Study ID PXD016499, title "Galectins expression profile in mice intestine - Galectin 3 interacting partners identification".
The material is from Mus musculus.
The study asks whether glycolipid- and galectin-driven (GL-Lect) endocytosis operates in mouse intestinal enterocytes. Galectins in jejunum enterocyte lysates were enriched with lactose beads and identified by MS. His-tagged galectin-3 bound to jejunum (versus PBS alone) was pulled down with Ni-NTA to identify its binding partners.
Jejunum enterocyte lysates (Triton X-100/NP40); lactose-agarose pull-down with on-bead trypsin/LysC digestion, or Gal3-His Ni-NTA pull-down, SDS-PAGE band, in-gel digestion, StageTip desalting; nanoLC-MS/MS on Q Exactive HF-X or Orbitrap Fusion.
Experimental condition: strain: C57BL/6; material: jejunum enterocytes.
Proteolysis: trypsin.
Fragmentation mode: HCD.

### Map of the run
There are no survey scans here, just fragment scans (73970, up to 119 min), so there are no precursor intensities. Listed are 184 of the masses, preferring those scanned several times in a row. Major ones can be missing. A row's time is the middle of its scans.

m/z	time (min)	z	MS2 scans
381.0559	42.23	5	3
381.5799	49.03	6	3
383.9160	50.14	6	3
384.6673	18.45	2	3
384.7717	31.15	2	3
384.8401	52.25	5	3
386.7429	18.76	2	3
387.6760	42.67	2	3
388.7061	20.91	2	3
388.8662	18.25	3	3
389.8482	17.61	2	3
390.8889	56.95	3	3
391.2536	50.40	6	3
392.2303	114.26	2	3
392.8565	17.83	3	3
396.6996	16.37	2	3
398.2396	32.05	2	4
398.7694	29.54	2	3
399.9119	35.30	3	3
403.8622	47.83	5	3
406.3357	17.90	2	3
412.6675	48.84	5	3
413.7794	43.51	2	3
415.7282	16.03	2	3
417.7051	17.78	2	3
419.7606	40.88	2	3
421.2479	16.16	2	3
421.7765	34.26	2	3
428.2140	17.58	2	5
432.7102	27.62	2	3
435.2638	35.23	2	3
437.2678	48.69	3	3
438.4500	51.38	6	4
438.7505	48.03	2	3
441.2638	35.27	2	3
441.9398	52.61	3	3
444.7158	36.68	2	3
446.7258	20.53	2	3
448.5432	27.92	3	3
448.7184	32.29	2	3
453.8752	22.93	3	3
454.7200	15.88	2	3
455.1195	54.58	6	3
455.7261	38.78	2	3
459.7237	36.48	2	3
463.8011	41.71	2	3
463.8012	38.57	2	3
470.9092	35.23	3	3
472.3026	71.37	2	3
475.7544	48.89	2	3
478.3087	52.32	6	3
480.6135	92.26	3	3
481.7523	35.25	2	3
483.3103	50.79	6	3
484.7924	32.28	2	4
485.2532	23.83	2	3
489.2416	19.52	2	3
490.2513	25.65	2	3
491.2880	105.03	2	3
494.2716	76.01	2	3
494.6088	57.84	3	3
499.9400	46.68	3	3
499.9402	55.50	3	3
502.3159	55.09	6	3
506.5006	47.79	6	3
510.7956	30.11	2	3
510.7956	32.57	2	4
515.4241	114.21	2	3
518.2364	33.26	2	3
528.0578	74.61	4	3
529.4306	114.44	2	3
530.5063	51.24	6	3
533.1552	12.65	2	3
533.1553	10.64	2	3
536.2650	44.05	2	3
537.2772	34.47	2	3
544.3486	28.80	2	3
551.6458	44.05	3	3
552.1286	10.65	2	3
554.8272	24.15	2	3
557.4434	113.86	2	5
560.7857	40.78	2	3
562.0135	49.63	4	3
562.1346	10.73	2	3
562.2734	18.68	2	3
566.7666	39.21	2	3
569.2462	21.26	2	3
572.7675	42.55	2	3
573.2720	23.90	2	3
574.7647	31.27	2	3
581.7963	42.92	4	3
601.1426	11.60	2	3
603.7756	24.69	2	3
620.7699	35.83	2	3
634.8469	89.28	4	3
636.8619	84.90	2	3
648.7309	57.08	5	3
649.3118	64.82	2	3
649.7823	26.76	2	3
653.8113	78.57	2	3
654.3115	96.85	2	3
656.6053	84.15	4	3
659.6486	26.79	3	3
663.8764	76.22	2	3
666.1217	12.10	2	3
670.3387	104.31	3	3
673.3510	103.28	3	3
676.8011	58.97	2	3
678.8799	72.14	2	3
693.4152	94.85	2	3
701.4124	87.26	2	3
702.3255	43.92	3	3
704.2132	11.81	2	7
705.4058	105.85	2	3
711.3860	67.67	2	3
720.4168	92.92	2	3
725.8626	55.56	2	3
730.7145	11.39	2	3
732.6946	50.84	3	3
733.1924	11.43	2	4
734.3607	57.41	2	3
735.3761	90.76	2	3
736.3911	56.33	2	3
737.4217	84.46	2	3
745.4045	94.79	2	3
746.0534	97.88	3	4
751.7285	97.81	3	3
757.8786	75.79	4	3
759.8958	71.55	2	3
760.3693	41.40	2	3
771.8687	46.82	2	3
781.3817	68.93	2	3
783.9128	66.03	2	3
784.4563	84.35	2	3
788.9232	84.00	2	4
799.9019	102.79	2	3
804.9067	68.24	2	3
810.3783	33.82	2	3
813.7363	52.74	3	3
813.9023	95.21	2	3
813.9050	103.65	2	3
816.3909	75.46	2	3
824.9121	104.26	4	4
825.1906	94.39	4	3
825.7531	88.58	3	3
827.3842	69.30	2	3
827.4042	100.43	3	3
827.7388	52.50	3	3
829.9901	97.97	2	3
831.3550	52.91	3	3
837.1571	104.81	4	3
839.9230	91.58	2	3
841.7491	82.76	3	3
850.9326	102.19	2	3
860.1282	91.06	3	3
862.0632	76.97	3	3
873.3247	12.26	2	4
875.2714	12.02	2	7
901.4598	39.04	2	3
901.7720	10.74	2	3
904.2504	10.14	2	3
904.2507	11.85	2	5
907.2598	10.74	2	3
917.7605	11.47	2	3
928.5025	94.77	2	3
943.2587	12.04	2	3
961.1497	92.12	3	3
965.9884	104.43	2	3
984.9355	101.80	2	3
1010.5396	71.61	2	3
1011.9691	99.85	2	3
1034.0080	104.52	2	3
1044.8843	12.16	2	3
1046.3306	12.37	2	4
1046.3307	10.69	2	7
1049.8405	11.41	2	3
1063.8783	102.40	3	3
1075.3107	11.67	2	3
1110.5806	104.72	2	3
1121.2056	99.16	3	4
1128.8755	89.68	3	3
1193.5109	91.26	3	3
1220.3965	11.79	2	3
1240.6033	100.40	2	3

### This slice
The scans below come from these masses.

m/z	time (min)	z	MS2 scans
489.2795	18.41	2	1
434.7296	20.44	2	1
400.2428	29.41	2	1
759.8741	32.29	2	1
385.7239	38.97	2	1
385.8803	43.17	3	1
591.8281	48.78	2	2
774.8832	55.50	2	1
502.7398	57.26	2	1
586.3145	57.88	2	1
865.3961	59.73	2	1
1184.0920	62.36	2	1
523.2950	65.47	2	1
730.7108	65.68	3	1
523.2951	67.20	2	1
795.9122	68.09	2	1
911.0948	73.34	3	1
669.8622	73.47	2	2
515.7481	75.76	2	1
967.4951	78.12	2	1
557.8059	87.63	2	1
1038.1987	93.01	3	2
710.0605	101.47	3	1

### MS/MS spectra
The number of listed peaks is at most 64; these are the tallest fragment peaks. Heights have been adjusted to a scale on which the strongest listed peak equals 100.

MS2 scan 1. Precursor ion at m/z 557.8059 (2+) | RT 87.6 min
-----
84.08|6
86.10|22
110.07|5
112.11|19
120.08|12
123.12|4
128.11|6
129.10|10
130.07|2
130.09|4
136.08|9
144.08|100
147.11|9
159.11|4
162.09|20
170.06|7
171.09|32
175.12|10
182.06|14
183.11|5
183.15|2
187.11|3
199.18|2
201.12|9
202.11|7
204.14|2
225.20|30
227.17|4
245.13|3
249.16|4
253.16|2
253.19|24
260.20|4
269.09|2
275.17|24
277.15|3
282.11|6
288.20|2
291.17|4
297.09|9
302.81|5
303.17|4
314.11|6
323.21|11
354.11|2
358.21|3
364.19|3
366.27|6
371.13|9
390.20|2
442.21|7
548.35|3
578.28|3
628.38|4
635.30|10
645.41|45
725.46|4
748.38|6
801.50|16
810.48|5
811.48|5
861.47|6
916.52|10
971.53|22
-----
Peak assignments: none made
Candidates: unknown

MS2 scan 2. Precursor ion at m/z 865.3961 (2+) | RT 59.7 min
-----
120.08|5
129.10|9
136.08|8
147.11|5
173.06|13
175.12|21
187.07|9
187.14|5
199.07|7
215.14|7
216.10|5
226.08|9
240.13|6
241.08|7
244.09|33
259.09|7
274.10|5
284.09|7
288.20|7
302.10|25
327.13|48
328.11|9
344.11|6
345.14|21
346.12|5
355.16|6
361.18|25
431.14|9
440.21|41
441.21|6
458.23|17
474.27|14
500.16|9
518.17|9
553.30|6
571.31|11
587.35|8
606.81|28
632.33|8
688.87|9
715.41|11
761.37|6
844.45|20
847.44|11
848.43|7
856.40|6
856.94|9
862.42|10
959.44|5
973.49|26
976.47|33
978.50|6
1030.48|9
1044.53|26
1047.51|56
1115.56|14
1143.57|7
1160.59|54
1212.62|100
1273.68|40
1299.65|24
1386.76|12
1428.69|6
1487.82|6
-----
Peak assignments: 173.06 = b2; 175.12 = y1; 187.07 = int GE; 240.13 = int PAA; 241.08 = int EE-H2O; 259.09 = int EE; 274.10 = a3; 284.09 = b3-H2O; 302.10 = b3; 361.18 = y3; 431.14 = b4; 474.27 = y4; 500.16 = b5-H2O; 518.17 = b5; 587.35 = y5; 606.81 = y11 2+; 715.41 = y6; 844.45 = y7; 856.40 = prec-H2O 2+; 973.49 = y8; 1044.53 = y9; 1115.56 = y10; 1212.62 = y11; 1299.65 = y12; 1428.69 = y13
Candidates:
1) DGEESPAAEEQLLGER 0.99

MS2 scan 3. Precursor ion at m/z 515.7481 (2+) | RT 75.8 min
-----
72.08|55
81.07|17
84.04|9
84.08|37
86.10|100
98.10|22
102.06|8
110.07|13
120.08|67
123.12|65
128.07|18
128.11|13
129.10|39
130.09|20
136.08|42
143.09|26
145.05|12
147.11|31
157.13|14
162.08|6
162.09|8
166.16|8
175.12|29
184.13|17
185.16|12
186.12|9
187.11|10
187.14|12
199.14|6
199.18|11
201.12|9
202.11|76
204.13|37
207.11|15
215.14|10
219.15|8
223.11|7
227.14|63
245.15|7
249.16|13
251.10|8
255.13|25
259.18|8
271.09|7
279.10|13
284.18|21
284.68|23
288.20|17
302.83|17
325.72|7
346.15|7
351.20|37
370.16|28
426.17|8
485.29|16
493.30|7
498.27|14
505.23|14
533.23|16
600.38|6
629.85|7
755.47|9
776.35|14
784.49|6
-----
Peak assignments: 72.08 = Imm-V; 84.04 = Imm-E-H2O; 84.08 = Imm-K-NH3; 98.10 = a1; 102.06 = Imm-E; 120.08 = Imm-F; 129.10 = y1-H2O; 130.09 = y1-NH3; 136.08 = Imm-Y; 147.11 = y1; 186.12 = y2-H2O; 187.11 = y2-NH3; 204.13 = y2; 227.14 = a2; 255.13 = b2; 351.20 = y3; 370.16 = b3; 426.17 = int DYF; 498.27 = y4; 505.23 = a4; 533.23 = b4; 776.35 = y6
Candidates:
1) [+26.0157]-VEDYFFGK 0.90

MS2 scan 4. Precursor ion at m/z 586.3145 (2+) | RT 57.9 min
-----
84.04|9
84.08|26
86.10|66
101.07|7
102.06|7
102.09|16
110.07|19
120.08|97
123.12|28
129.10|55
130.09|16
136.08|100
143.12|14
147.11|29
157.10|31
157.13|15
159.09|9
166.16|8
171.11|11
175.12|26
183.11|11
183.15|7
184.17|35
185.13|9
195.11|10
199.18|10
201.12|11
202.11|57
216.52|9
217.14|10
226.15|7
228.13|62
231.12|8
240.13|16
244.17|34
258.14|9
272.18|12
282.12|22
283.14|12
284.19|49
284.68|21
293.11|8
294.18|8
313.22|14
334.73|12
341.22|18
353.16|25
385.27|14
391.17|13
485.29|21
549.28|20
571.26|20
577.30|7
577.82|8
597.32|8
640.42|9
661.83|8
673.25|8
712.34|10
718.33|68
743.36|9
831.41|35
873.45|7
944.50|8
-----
Peak assignments: 84.04 = Imm-E-H2O; 86.10 = Imm-L/I; 102.06 = Imm-E; 110.07 = Imm-H; 120.08 = Imm-F; 129.10 = a2; 157.10 = b2; 175.12 = y1; 228.13 = b3; 313.22 = a4; 341.22 = b4; 571.26 = y4; 718.33 = y5; 831.41 = y6; 944.50 = y7
Candidates:
1) GVALIFNH[+15.9949]ER 0.70
2) something else 0.30

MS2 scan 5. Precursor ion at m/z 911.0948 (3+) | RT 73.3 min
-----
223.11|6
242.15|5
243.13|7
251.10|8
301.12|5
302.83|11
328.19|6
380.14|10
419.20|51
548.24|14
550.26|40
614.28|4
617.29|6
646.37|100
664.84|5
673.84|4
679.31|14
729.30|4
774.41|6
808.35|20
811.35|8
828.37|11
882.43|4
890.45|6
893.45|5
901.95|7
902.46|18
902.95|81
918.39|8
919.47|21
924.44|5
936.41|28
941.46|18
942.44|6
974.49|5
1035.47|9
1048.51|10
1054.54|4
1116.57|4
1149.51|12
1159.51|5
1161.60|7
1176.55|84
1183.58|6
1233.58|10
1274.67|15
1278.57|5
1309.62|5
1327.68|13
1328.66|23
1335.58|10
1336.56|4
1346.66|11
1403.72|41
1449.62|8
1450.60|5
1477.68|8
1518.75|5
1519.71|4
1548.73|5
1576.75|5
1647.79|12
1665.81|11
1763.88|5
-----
Peak assignments: 242.15 = b3; 301.12 = int NGE; 550.26 = y4; 614.28 = b6; 679.31 = y5; 729.30 = b7; 808.35 = y6; 811.35 = b8-NH3; 828.37 = b8; 918.39 = y7-H2O; 924.44 = b9-NH3; 936.41 = y7; 941.46 = b9; 1035.47 = y8; 1054.54 = b10; 1149.51 = y9; 1183.58 = b11; 1278.57 = y10; 1335.58 = y11; 1449.62 = y12
Candidates:
1) AGLENEDVIIEVNGENVQEEPYDR 0.99
Likely interfering peptide: RFDEILEASDGIMVAR [z=2] - 419.20 = b3; 548.24 = b4; 646.37 = y6; 774.41 = b6; 919.47 = y9; 974.49 = b8; 1048.51 = y10; 1161.60 = y11; 1176.55 = b10; 1233.58 = b11; 1346.66 = b12; 1403.72 = y13; 1518.75 = y14; 1647.79 = b15; 1665.81 = y15

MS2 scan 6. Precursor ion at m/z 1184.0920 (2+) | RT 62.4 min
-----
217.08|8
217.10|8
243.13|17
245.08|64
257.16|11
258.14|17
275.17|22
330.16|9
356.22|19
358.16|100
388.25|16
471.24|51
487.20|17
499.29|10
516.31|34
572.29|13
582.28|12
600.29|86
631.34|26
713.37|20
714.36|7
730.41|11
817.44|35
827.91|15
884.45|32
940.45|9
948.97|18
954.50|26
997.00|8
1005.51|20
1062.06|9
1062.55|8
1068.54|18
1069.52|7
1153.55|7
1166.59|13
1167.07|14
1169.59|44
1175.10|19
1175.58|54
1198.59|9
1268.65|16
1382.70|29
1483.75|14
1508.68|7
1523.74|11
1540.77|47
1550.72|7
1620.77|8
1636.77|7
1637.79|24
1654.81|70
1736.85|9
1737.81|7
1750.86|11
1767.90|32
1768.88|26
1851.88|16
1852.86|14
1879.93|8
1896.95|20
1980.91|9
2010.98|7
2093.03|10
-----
Peak assignments: 217.08 = a2; 243.13 = int EI; 245.08 = b2; 257.16 = y2-H2O; 258.14 = y2-NH3; 275.17 = y2; 330.16 = a3; 356.22 = int EIL; 358.16 = b3; 388.25 = y3; 471.24 = b4; 499.29 = y4-NH3; 516.31 = y4; 572.29 = a5; 582.28 = b5-H2O; 600.29 = b5; 631.34 = y5; 713.37 = b6; 730.41 = y6; 817.44 = y7; 827.91 = y15 2+; 884.45 = b8; 940.45 = y17-NH3 2+; 948.97 = y17 2+; 954.50 = y8; 997.00 = y18-NH3 2+; 1005.51 = y18 2+; 1062.06 = y19 2+; 1068.54 = y9; 1169.59 = y10; 1175.10 = prec-H2O 2+; 1175.58 = prec-NH3 2+; 1198.59 = b11; 1268.65 = y11; 1382.70 = y12; 1483.75 = y13; 1523.74 = y14-NH3; 1540.77 = y14; 1550.72 = b14; 1620.77 = b15-NH3; 1637.79 = b15; 1654.81 = y15; 1736.85 = b16; 1750.86 = y16-NH3; 1767.90 = y16; 1851.88 = b17; 1879.93 = y17-NH3; 1896.95 = y17; 2093.03 = b19
Candidates:
1) DEILEINGTNVTNHSVDQLQK 0.99

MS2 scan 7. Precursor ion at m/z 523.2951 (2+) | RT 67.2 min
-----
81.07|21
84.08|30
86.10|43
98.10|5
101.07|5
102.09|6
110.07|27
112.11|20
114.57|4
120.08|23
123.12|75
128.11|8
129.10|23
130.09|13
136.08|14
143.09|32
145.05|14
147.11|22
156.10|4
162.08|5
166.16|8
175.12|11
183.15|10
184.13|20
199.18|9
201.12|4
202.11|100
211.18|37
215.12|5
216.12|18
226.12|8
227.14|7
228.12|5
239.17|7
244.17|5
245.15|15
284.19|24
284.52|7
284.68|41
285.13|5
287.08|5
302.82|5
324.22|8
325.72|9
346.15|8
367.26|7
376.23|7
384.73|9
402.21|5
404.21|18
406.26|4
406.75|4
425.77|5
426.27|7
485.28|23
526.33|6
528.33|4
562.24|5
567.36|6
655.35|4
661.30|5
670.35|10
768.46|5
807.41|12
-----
Peak assignments: none made
Candidates: no confident match

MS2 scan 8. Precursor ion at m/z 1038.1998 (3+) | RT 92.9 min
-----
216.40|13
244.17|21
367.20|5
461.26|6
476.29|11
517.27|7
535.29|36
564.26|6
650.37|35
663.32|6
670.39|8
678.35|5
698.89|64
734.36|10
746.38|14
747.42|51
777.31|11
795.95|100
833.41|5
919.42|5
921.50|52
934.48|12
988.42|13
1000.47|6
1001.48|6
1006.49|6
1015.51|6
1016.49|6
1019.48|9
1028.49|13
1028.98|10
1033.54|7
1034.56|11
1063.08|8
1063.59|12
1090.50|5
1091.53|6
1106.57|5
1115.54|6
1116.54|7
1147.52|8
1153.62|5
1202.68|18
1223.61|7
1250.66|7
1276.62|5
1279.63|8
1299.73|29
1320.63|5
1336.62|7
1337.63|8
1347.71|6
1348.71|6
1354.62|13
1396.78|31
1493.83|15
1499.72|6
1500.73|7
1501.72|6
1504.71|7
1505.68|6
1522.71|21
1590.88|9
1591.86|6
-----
Peak assignments: 244.17 = y2; 367.20 = int PPTA; 461.26 = y9 2+; 476.29 = int PPPAL; 535.29 = int PPTAPA; 650.37 = y13 2+; 698.89 = y14 2+; 747.42 = y15 2+; 777.31 = b7; 795.95 = y16 2+; 921.50 = y9; 988.42 = b9; 1063.08 = y22 2+; 1063.59 = y22 2+ M+1; 1202.68 = y12; 1299.73 = y13; 1354.62 = b13; 1396.78 = y14; 1493.83 = y15; 1505.68 = b15-NH3; 1522.71 = b15; 1590.88 = y16
Candidates:
1) DLFGPC[+57.0215]SPNPPTAPAPPPPPALPPPLSGEPK 0.90

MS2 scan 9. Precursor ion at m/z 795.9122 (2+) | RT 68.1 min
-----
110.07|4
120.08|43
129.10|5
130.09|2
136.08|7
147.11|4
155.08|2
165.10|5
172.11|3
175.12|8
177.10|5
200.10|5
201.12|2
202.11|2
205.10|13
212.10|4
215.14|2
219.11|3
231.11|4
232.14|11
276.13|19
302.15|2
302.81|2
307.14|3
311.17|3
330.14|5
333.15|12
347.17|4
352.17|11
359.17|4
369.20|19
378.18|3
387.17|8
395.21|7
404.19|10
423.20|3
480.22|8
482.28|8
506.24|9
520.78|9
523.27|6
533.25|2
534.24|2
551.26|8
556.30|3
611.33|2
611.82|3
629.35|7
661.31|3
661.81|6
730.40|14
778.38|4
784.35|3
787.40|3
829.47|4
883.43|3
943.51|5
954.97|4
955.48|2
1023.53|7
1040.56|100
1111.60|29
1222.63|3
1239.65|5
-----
Peak assignments: 110.07 = Imm-H; 120.08 = Imm-F; 172.11 = int QA-CO; 175.12 = y1; 177.10 = a2; 200.10 = int QA; 201.12 = int VT; 205.10 = b2; 212.10 = int PN; 232.14 = y2; 276.13 = int FQ; 311.17 = int PNV; 333.15 = int GFQ; 347.17 = int FQA; 352.17 = b3; 369.20 = y3; 404.19 = int GFQA; 480.22 = b4; 482.28 = y4; 520.78 = y9 2+; 523.27 = a5; 533.25 = b5-H2O; 551.26 = b5; 556.30 = y10 2+; 611.33 = y11-H2O 2+; 611.82 = y11-NH3 2+; 629.35 = y5; 730.40 = y6; 787.40 = prec-NH3 2+; 829.47 = y7; 943.51 = y8; 1023.53 = y9-NH3; 1040.56 = y9; 1111.60 = y10; 1222.63 = b11; 1239.65 = y11
Candidates:
1) FGFQAPNVTFLHGR 0.99

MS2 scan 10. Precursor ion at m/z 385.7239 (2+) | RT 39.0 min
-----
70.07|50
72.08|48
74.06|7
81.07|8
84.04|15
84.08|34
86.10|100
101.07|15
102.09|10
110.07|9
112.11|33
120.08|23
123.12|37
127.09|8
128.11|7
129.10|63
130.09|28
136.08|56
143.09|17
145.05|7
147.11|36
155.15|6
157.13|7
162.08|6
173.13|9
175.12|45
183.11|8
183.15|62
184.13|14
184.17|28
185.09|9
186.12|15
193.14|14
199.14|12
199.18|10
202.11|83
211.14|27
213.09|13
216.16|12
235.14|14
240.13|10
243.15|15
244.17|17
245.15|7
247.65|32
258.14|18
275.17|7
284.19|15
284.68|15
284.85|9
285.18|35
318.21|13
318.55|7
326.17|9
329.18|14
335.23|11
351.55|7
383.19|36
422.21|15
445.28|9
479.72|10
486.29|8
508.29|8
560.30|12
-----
Peak assignments: 84.04 = Imm-Q-NH3; 84.08 = Imm-K-NH3; 86.10 = Imm-L/I; 101.07 = Imm-Q; 112.11 = a1; 129.10 = y1-H2O; 130.09 = y1-NH3; 147.11 = y1; 183.15 = a2; 211.14 = b2; 258.14 = y2-NH3; 275.17 = y2; 326.17 = b3; 383.19 = b4; 445.28 = y4; 560.30 = y5
Candidates:
1) [+26.0157]-LADGLQK 0.90

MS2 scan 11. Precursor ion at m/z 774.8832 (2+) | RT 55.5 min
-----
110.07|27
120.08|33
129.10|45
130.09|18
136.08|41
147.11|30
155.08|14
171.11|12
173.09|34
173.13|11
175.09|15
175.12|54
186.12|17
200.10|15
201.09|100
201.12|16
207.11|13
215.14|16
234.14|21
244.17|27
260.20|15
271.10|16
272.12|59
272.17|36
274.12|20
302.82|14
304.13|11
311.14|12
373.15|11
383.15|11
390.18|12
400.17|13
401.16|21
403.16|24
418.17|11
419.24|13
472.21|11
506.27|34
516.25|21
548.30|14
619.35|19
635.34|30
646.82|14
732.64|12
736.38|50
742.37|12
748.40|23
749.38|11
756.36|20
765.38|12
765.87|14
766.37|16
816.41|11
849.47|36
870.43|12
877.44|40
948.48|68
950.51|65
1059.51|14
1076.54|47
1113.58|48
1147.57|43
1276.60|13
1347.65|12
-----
Peak assignments: 120.08 = Imm-F; 129.10 = y1-H2O; 130.09 = y1-NH3; 136.08 = Imm-Y; 147.11 = y1; 234.14 = y2; 271.10 = b4-H2O; 418.17 = b5-H2O; 548.30 = y5; 635.34 = y6; 736.38 = y7; 765.87 = prec-H2O 2+; 766.37 = prec-NH3 2+; 849.47 = y8; 950.51 = y9; 1113.58 = y10
Candidates:
1) GGSSFYTLTSSNISK 0.99
Likely interfering peptide: AEAEAQAEELSFPR [z=2] - 175.12 = y1; 201.09 = b2; 272.12 = b3; 272.17 = y2; 401.16 = b4; 419.24 = y3; 472.21 = b5; 506.27 = y4; 619.35 = y5; 748.40 = y6; 877.44 = y7; 948.48 = y8; 1076.54 = y9; 1147.57 = y10; 1347.65 = y12

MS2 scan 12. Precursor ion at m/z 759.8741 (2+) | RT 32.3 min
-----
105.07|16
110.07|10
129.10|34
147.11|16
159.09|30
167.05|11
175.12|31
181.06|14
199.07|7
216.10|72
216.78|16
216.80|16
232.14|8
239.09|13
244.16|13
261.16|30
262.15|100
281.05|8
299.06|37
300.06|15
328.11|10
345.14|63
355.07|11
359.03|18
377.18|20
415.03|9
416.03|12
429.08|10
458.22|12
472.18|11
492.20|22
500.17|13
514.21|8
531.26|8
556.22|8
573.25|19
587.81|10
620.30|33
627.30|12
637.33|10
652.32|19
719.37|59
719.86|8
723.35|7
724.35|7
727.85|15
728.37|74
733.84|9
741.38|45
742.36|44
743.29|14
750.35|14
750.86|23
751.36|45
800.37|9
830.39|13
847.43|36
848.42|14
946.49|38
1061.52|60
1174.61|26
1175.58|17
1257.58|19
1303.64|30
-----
Peak assignments: 175.12 = y1; 199.07 = b2-NH3; 216.10 = b2; 262.15 = y2; 328.11 = b3-NH3; 345.14 = b3; 377.18 = y3; 458.22 = b4; 492.20 = y4; 531.26 = y9 2+; 556.22 = b5-NH3; 573.25 = b5; 587.81 = y10 2+; 620.30 = y5; 652.32 = y11 2+; 719.37 = y6; 751.36 = prec-NH3 2+; 800.37 = b7; 830.39 = y7-NH3; 847.43 = y7; 946.49 = y8; 1061.52 = y9; 1174.61 = y10; 1257.58 = b11; 1303.64 = y11
Candidates:
1) SQELDVQVKDDSR 0.99

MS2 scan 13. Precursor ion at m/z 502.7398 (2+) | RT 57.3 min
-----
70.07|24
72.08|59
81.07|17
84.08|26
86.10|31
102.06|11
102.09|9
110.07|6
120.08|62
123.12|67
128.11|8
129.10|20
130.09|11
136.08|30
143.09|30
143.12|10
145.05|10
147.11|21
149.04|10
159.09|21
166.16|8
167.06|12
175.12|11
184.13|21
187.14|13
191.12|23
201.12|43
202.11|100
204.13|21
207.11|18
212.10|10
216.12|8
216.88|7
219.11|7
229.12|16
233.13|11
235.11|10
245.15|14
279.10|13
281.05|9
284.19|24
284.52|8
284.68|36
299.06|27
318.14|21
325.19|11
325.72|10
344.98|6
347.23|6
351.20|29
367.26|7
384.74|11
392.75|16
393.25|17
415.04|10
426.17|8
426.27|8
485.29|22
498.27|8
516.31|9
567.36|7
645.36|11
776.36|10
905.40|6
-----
Relative to scan 3, this peptide measures about 26.02 Da lighter. Shared peaks include that scan's y1, y2, y3, y4 and y6. Moved by the same mass: that scan's b2 to 229.12.
Peak assignments: 72.08 = Imm-V; 84.08 = Imm-K-NH3; 102.06 = Imm-E; 120.08 = Imm-F; 129.10 = y1-H2O; 130.09 = y1-NH3; 136.08 = Imm-Y; 147.11 = y1; 201.12 = a2; 204.13 = y2; 229.12 = b2; 351.20 = y3; 426.17 = int DYF; 498.27 = y4; 776.36 = y6; 905.40 = y7
Candidates:
1) VEDYFFGK 0.99

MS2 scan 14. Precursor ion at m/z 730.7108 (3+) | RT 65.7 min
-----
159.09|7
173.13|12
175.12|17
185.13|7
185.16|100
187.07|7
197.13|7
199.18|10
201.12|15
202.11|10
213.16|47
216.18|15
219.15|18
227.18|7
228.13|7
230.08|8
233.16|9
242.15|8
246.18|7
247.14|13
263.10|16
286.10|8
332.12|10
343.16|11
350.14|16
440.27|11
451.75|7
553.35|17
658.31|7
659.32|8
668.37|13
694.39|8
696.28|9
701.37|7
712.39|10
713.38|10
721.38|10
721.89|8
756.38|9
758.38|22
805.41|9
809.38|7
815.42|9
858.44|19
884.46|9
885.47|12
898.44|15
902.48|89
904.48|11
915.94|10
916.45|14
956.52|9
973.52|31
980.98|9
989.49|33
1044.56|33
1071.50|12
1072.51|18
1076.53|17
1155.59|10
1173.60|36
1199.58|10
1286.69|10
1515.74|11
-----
Peak assignments: 173.13 = int SI-CO; 185.16 = a2; 201.12 = int SI; 213.16 = b2; 219.15 = int VF-CO; 228.13 = int NL; 230.08 = int DN; 246.18 = y2; 247.14 = int VF; 263.10 = int FD; 332.12 = int FDS-H2O; 343.16 = int IDN; 350.14 = int FDS; 440.27 = y4; 451.75 = y8 2+; 553.35 = y5; 668.37 = y6; 758.38 = y14 2+; 858.44 = y16 2+; 884.46 = y8-H2O; 885.47 = y8-NH3; 902.48 = y8; 915.94 = y17 2+; 916.45 = y17 2+ M+1; 973.52 = y9; 980.98 = y18-NH3 2+; 989.49 = y18 2+; 1044.56 = y10; 1155.59 = y11-H2O; 1173.60 = y11; 1199.58 = b11-H2O; 1286.69 = y12; 1515.74 = y14
Candidates:
1) IVFDSIDNLEAAPHDIGHVK 0.99

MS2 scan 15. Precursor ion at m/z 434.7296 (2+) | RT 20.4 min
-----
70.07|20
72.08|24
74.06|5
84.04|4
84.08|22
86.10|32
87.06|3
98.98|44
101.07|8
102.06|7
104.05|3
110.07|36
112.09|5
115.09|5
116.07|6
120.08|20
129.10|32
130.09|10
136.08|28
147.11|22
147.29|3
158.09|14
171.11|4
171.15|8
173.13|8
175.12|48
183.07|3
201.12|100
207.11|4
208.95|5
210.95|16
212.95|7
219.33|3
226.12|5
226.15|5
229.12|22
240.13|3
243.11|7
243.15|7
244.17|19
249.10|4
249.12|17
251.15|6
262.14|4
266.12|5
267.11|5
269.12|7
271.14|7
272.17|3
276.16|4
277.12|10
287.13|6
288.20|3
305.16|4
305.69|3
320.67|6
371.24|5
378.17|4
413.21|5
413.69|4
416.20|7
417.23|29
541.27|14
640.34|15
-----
Peak assignments: 72.08 = Imm-V; 84.04 = Imm-E-H2O; 84.08 = Imm-K-NH3; 86.10 = Imm-L/I; 102.06 = Imm-E; 110.07 = Imm-H; 129.10 = y1-H2O; 130.09 = y1-NH3; 147.11 = y1; 201.12 = a2; 229.12 = b2; 262.14 = y5-H2O 2+; 266.12 = int GAH; 271.14 = y5 2+; 276.16 = y2; 320.67 = y6 2+; 413.21 = y3; 541.27 = y5; 640.34 = y6
Candidates:
1) DIVGAHEK 0.95

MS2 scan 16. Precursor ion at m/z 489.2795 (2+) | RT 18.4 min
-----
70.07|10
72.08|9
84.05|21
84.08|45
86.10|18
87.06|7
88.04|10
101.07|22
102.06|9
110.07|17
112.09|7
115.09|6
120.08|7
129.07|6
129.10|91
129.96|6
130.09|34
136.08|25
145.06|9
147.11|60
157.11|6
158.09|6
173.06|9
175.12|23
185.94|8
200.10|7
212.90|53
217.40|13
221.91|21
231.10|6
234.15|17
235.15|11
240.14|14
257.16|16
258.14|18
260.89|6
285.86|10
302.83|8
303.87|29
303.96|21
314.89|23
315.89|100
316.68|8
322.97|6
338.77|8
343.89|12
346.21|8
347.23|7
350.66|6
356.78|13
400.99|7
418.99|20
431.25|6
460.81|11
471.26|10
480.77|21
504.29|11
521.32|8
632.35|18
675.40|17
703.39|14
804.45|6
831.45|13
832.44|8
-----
Peak assignments: 84.05 = Imm-Q-NH3; 84.08 = Imm-K-NH3; 86.10 = Imm-L/I; 101.07 = Imm-Q; 112.09 = Imm-R-NH3; 129.10 = y1-H2O; 130.09 = y1-NH3; 136.08 = Imm-Y; 147.11 = y1; 257.16 = y2-H2O; 258.14 = y2-NH3; 316.68 = b5 2+; 346.21 = y3; 480.77 = prec-NH3 2+; 504.29 = b4; 632.35 = b5; 675.40 = a6; 703.39 = b6; 831.45 = b7
Candidates:
1) RLYAQAQK 0.98

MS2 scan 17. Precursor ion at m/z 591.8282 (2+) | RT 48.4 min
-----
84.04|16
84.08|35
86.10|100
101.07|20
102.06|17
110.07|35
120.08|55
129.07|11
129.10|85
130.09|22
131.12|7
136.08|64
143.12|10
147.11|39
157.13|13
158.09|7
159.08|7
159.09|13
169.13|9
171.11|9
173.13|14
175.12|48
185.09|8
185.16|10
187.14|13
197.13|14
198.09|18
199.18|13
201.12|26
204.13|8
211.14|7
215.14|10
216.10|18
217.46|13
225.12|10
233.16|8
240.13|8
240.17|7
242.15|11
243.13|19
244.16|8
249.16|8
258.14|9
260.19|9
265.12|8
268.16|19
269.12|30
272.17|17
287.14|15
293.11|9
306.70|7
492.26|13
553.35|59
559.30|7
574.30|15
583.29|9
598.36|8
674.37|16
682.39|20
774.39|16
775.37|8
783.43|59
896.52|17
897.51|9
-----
Peak assignments: 84.04 = Imm-E-H2O; 86.10 = Imm-L/I; 101.07 = a2; 102.06 = Imm-E; 129.07 = b2; 158.09 = y1-NH3; 175.12 = y1; 198.09 = b3-H2O; 216.10 = b3; 269.12 = b4-H2O; 272.17 = y2; 287.14 = b4; 553.35 = y5; 682.39 = y6; 783.43 = y7; 896.52 = y8
Candidates:
1) GASALTEPLAPR 0.99

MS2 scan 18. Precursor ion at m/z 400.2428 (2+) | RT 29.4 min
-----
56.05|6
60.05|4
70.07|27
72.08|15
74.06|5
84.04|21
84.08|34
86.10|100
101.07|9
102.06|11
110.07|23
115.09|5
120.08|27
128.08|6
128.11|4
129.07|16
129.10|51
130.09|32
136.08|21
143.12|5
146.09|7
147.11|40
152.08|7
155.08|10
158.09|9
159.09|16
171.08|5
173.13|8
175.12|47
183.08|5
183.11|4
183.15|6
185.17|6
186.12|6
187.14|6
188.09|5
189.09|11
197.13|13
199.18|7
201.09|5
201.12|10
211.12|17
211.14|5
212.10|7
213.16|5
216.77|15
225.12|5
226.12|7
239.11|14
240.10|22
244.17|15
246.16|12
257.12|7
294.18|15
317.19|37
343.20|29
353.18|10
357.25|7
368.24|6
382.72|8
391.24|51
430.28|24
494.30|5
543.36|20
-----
Peak assignments: 84.04 = Imm-Q-NH3; 86.10 = Imm-L/I; 101.07 = a1; 158.09 = y1-NH3; 175.12 = y1; 239.11 = b2-H2O; 240.10 = b2-NH3; 246.16 = y2; 257.12 = b2; 317.19 = y3; 353.18 = b3-NH3; 391.24 = prec-H2O 2+; 430.28 = y4; 543.36 = y5
Candidates:
1) QQLLAAR 0.98

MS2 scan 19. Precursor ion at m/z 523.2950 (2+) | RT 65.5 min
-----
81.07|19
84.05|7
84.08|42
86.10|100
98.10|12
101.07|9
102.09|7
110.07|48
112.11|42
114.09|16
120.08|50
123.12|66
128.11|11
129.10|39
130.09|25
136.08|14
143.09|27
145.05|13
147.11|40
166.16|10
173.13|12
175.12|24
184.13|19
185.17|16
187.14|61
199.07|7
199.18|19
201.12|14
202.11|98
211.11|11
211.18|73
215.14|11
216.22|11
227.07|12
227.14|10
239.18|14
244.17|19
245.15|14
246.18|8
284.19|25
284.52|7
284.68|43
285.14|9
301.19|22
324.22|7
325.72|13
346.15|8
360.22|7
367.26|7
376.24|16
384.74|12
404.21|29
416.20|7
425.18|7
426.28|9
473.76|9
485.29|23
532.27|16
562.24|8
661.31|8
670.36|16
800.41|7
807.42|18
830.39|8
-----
Peak assignments: 84.08 = Imm-K-NH3; 86.10 = Imm-L/I; 98.10 = a1; 110.07 = Imm-H; 120.08 = Imm-F; 129.10 = y1-H2O; 130.09 = y1-NH3; 136.08 = Imm-Y; 147.11 = y1; 211.18 = a2; 239.18 = b2; 246.18 = y2; 360.22 = y3; 376.24 = b3; 404.21 = y6 2+; 425.18 = int FYN; 562.24 = int HFYN; 670.36 = y5; 800.41 = b6; 807.42 = y6
Candidates:
1) [+26.0157]-VLHFYNVK 0.65
2) something else 0.35

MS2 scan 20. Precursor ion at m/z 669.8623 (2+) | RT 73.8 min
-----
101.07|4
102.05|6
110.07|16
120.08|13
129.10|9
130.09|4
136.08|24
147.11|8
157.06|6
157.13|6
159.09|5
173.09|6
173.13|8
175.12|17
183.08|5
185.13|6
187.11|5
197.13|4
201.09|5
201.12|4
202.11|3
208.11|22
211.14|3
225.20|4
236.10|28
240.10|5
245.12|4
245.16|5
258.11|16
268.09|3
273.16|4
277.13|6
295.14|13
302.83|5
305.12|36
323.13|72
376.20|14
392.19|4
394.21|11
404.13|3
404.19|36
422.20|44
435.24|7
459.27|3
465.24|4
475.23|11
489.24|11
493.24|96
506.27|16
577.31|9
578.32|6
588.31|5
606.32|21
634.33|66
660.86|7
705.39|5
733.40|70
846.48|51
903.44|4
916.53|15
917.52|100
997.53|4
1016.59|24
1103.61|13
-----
Peak assignments: none made
Candidates: none found

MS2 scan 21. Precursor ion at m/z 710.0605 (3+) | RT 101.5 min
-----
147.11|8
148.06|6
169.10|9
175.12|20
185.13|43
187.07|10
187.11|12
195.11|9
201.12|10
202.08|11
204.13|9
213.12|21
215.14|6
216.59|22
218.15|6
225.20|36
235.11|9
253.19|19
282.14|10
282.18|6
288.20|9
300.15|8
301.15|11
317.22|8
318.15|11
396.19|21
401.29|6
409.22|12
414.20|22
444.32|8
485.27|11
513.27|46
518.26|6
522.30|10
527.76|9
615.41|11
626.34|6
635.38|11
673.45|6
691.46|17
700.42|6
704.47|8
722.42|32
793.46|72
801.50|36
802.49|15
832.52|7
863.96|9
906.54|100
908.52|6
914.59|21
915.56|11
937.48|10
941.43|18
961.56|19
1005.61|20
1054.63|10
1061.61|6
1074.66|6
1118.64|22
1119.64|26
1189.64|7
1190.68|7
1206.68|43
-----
Peak assignments: 147.11 = y1; 201.12 = y2-NH3; 218.15 = y2; 414.20 = b8 2+; 444.32 = y4; 527.76 = b10 2+; 704.47 = y6; 832.52 = y7; 941.43 = b9; 961.56 = y8; 1074.66 = y9
Candidates:
1) [+42.0106]-AGEQKPSSNLLEQFILLAK 0.90

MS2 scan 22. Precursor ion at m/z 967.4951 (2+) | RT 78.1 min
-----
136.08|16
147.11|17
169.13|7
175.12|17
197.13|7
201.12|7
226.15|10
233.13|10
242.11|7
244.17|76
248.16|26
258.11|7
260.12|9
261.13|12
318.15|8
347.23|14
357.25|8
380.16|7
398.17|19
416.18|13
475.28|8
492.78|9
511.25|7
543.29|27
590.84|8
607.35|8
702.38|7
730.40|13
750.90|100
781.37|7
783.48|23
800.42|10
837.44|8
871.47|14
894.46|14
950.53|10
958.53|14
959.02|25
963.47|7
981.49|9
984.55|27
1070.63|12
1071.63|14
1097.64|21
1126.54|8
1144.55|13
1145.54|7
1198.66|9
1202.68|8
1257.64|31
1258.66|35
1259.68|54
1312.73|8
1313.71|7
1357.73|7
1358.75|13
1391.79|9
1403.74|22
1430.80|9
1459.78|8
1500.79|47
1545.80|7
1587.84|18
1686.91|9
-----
Peak assignments: 136.08 = Imm-Y; 147.11 = y1; 226.15 = y2-H2O; 242.11 = b3-H2O; 244.17 = y2; 260.12 = b3; 357.25 = y3; 416.18 = b5-H2O; 607.35 = y5; 702.38 = y12 2+; 750.90 = y13 2+; 1403.74 = y12; 1500.79 = y13; 1587.84 = y14
Candidates:
1) TGTSSPPSEQELLSYIPK 0.90

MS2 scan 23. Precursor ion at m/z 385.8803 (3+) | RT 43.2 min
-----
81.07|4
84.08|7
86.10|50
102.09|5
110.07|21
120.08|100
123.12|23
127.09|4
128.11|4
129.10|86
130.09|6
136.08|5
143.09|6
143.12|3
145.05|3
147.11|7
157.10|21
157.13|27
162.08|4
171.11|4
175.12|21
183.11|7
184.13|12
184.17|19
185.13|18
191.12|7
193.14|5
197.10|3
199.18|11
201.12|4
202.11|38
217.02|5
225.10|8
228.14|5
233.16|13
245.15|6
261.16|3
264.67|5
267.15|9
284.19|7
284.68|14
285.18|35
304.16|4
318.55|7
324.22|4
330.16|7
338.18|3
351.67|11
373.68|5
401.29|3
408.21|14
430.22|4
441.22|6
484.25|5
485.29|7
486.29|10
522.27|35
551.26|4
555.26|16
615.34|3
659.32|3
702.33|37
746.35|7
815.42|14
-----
Peak assignments: 86.10 = Imm-L/I; 110.07 = Imm-H; 120.08 = Imm-F; 129.10 = a2; 143.12 = int VA-CO; 157.10 = b2; 157.13 = int AL-CO; 171.11 = int VA; 175.12 = y1; 185.13 = int AL; 228.14 = b3; 233.16 = int IF-CO; 261.16 = int IF; 304.16 = y2; 351.67 = y5 2+; 408.21 = y6 2+; 441.22 = y3; 555.26 = y4; 702.33 = y5; 815.42 = y6
Candidates:
1) GVALIFNHER 0.99

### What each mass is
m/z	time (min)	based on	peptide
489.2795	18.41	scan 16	RLYAQAQK
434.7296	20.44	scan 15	DIVGAHEK
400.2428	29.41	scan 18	QQLLAAR
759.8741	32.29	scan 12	SQELDVQVKDDSR
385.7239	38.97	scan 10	[+26.0157]-LADGLQK
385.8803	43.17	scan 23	GVALIFNHER
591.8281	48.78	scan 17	GASALTEPLAPR
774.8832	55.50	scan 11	GGSSFYTLTSSNISK
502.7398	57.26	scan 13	VEDYFFGK
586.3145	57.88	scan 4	GVALIFNH[+15.9949]ER (uncertain)
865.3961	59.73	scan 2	DGEESPAAEEQLLGER
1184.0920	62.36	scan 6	DEILEINGTNVTNHSVDQLQK
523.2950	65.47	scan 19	[+26.0157]-VLHFYNVK (uncertain)
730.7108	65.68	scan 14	IVFDSIDNLEAAPHDIGHVK
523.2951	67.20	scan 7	unknown
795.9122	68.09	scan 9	FGFQAPNVTFLHGR
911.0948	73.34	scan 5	AGLENEDVIIEVNGENVQEEPYDR
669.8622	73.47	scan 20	unknown
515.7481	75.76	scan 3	[+26.0157]-VEDYFFGK
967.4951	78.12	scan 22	TGTSSPPSEQELLSYIPK
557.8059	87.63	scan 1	unknown
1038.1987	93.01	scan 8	DLFGPC[+57.0215]SPNPPTAPAPPPPPALPPPLSGEPK
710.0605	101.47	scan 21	[+42.0106]-AGEQKPSSNLLEQFILLAK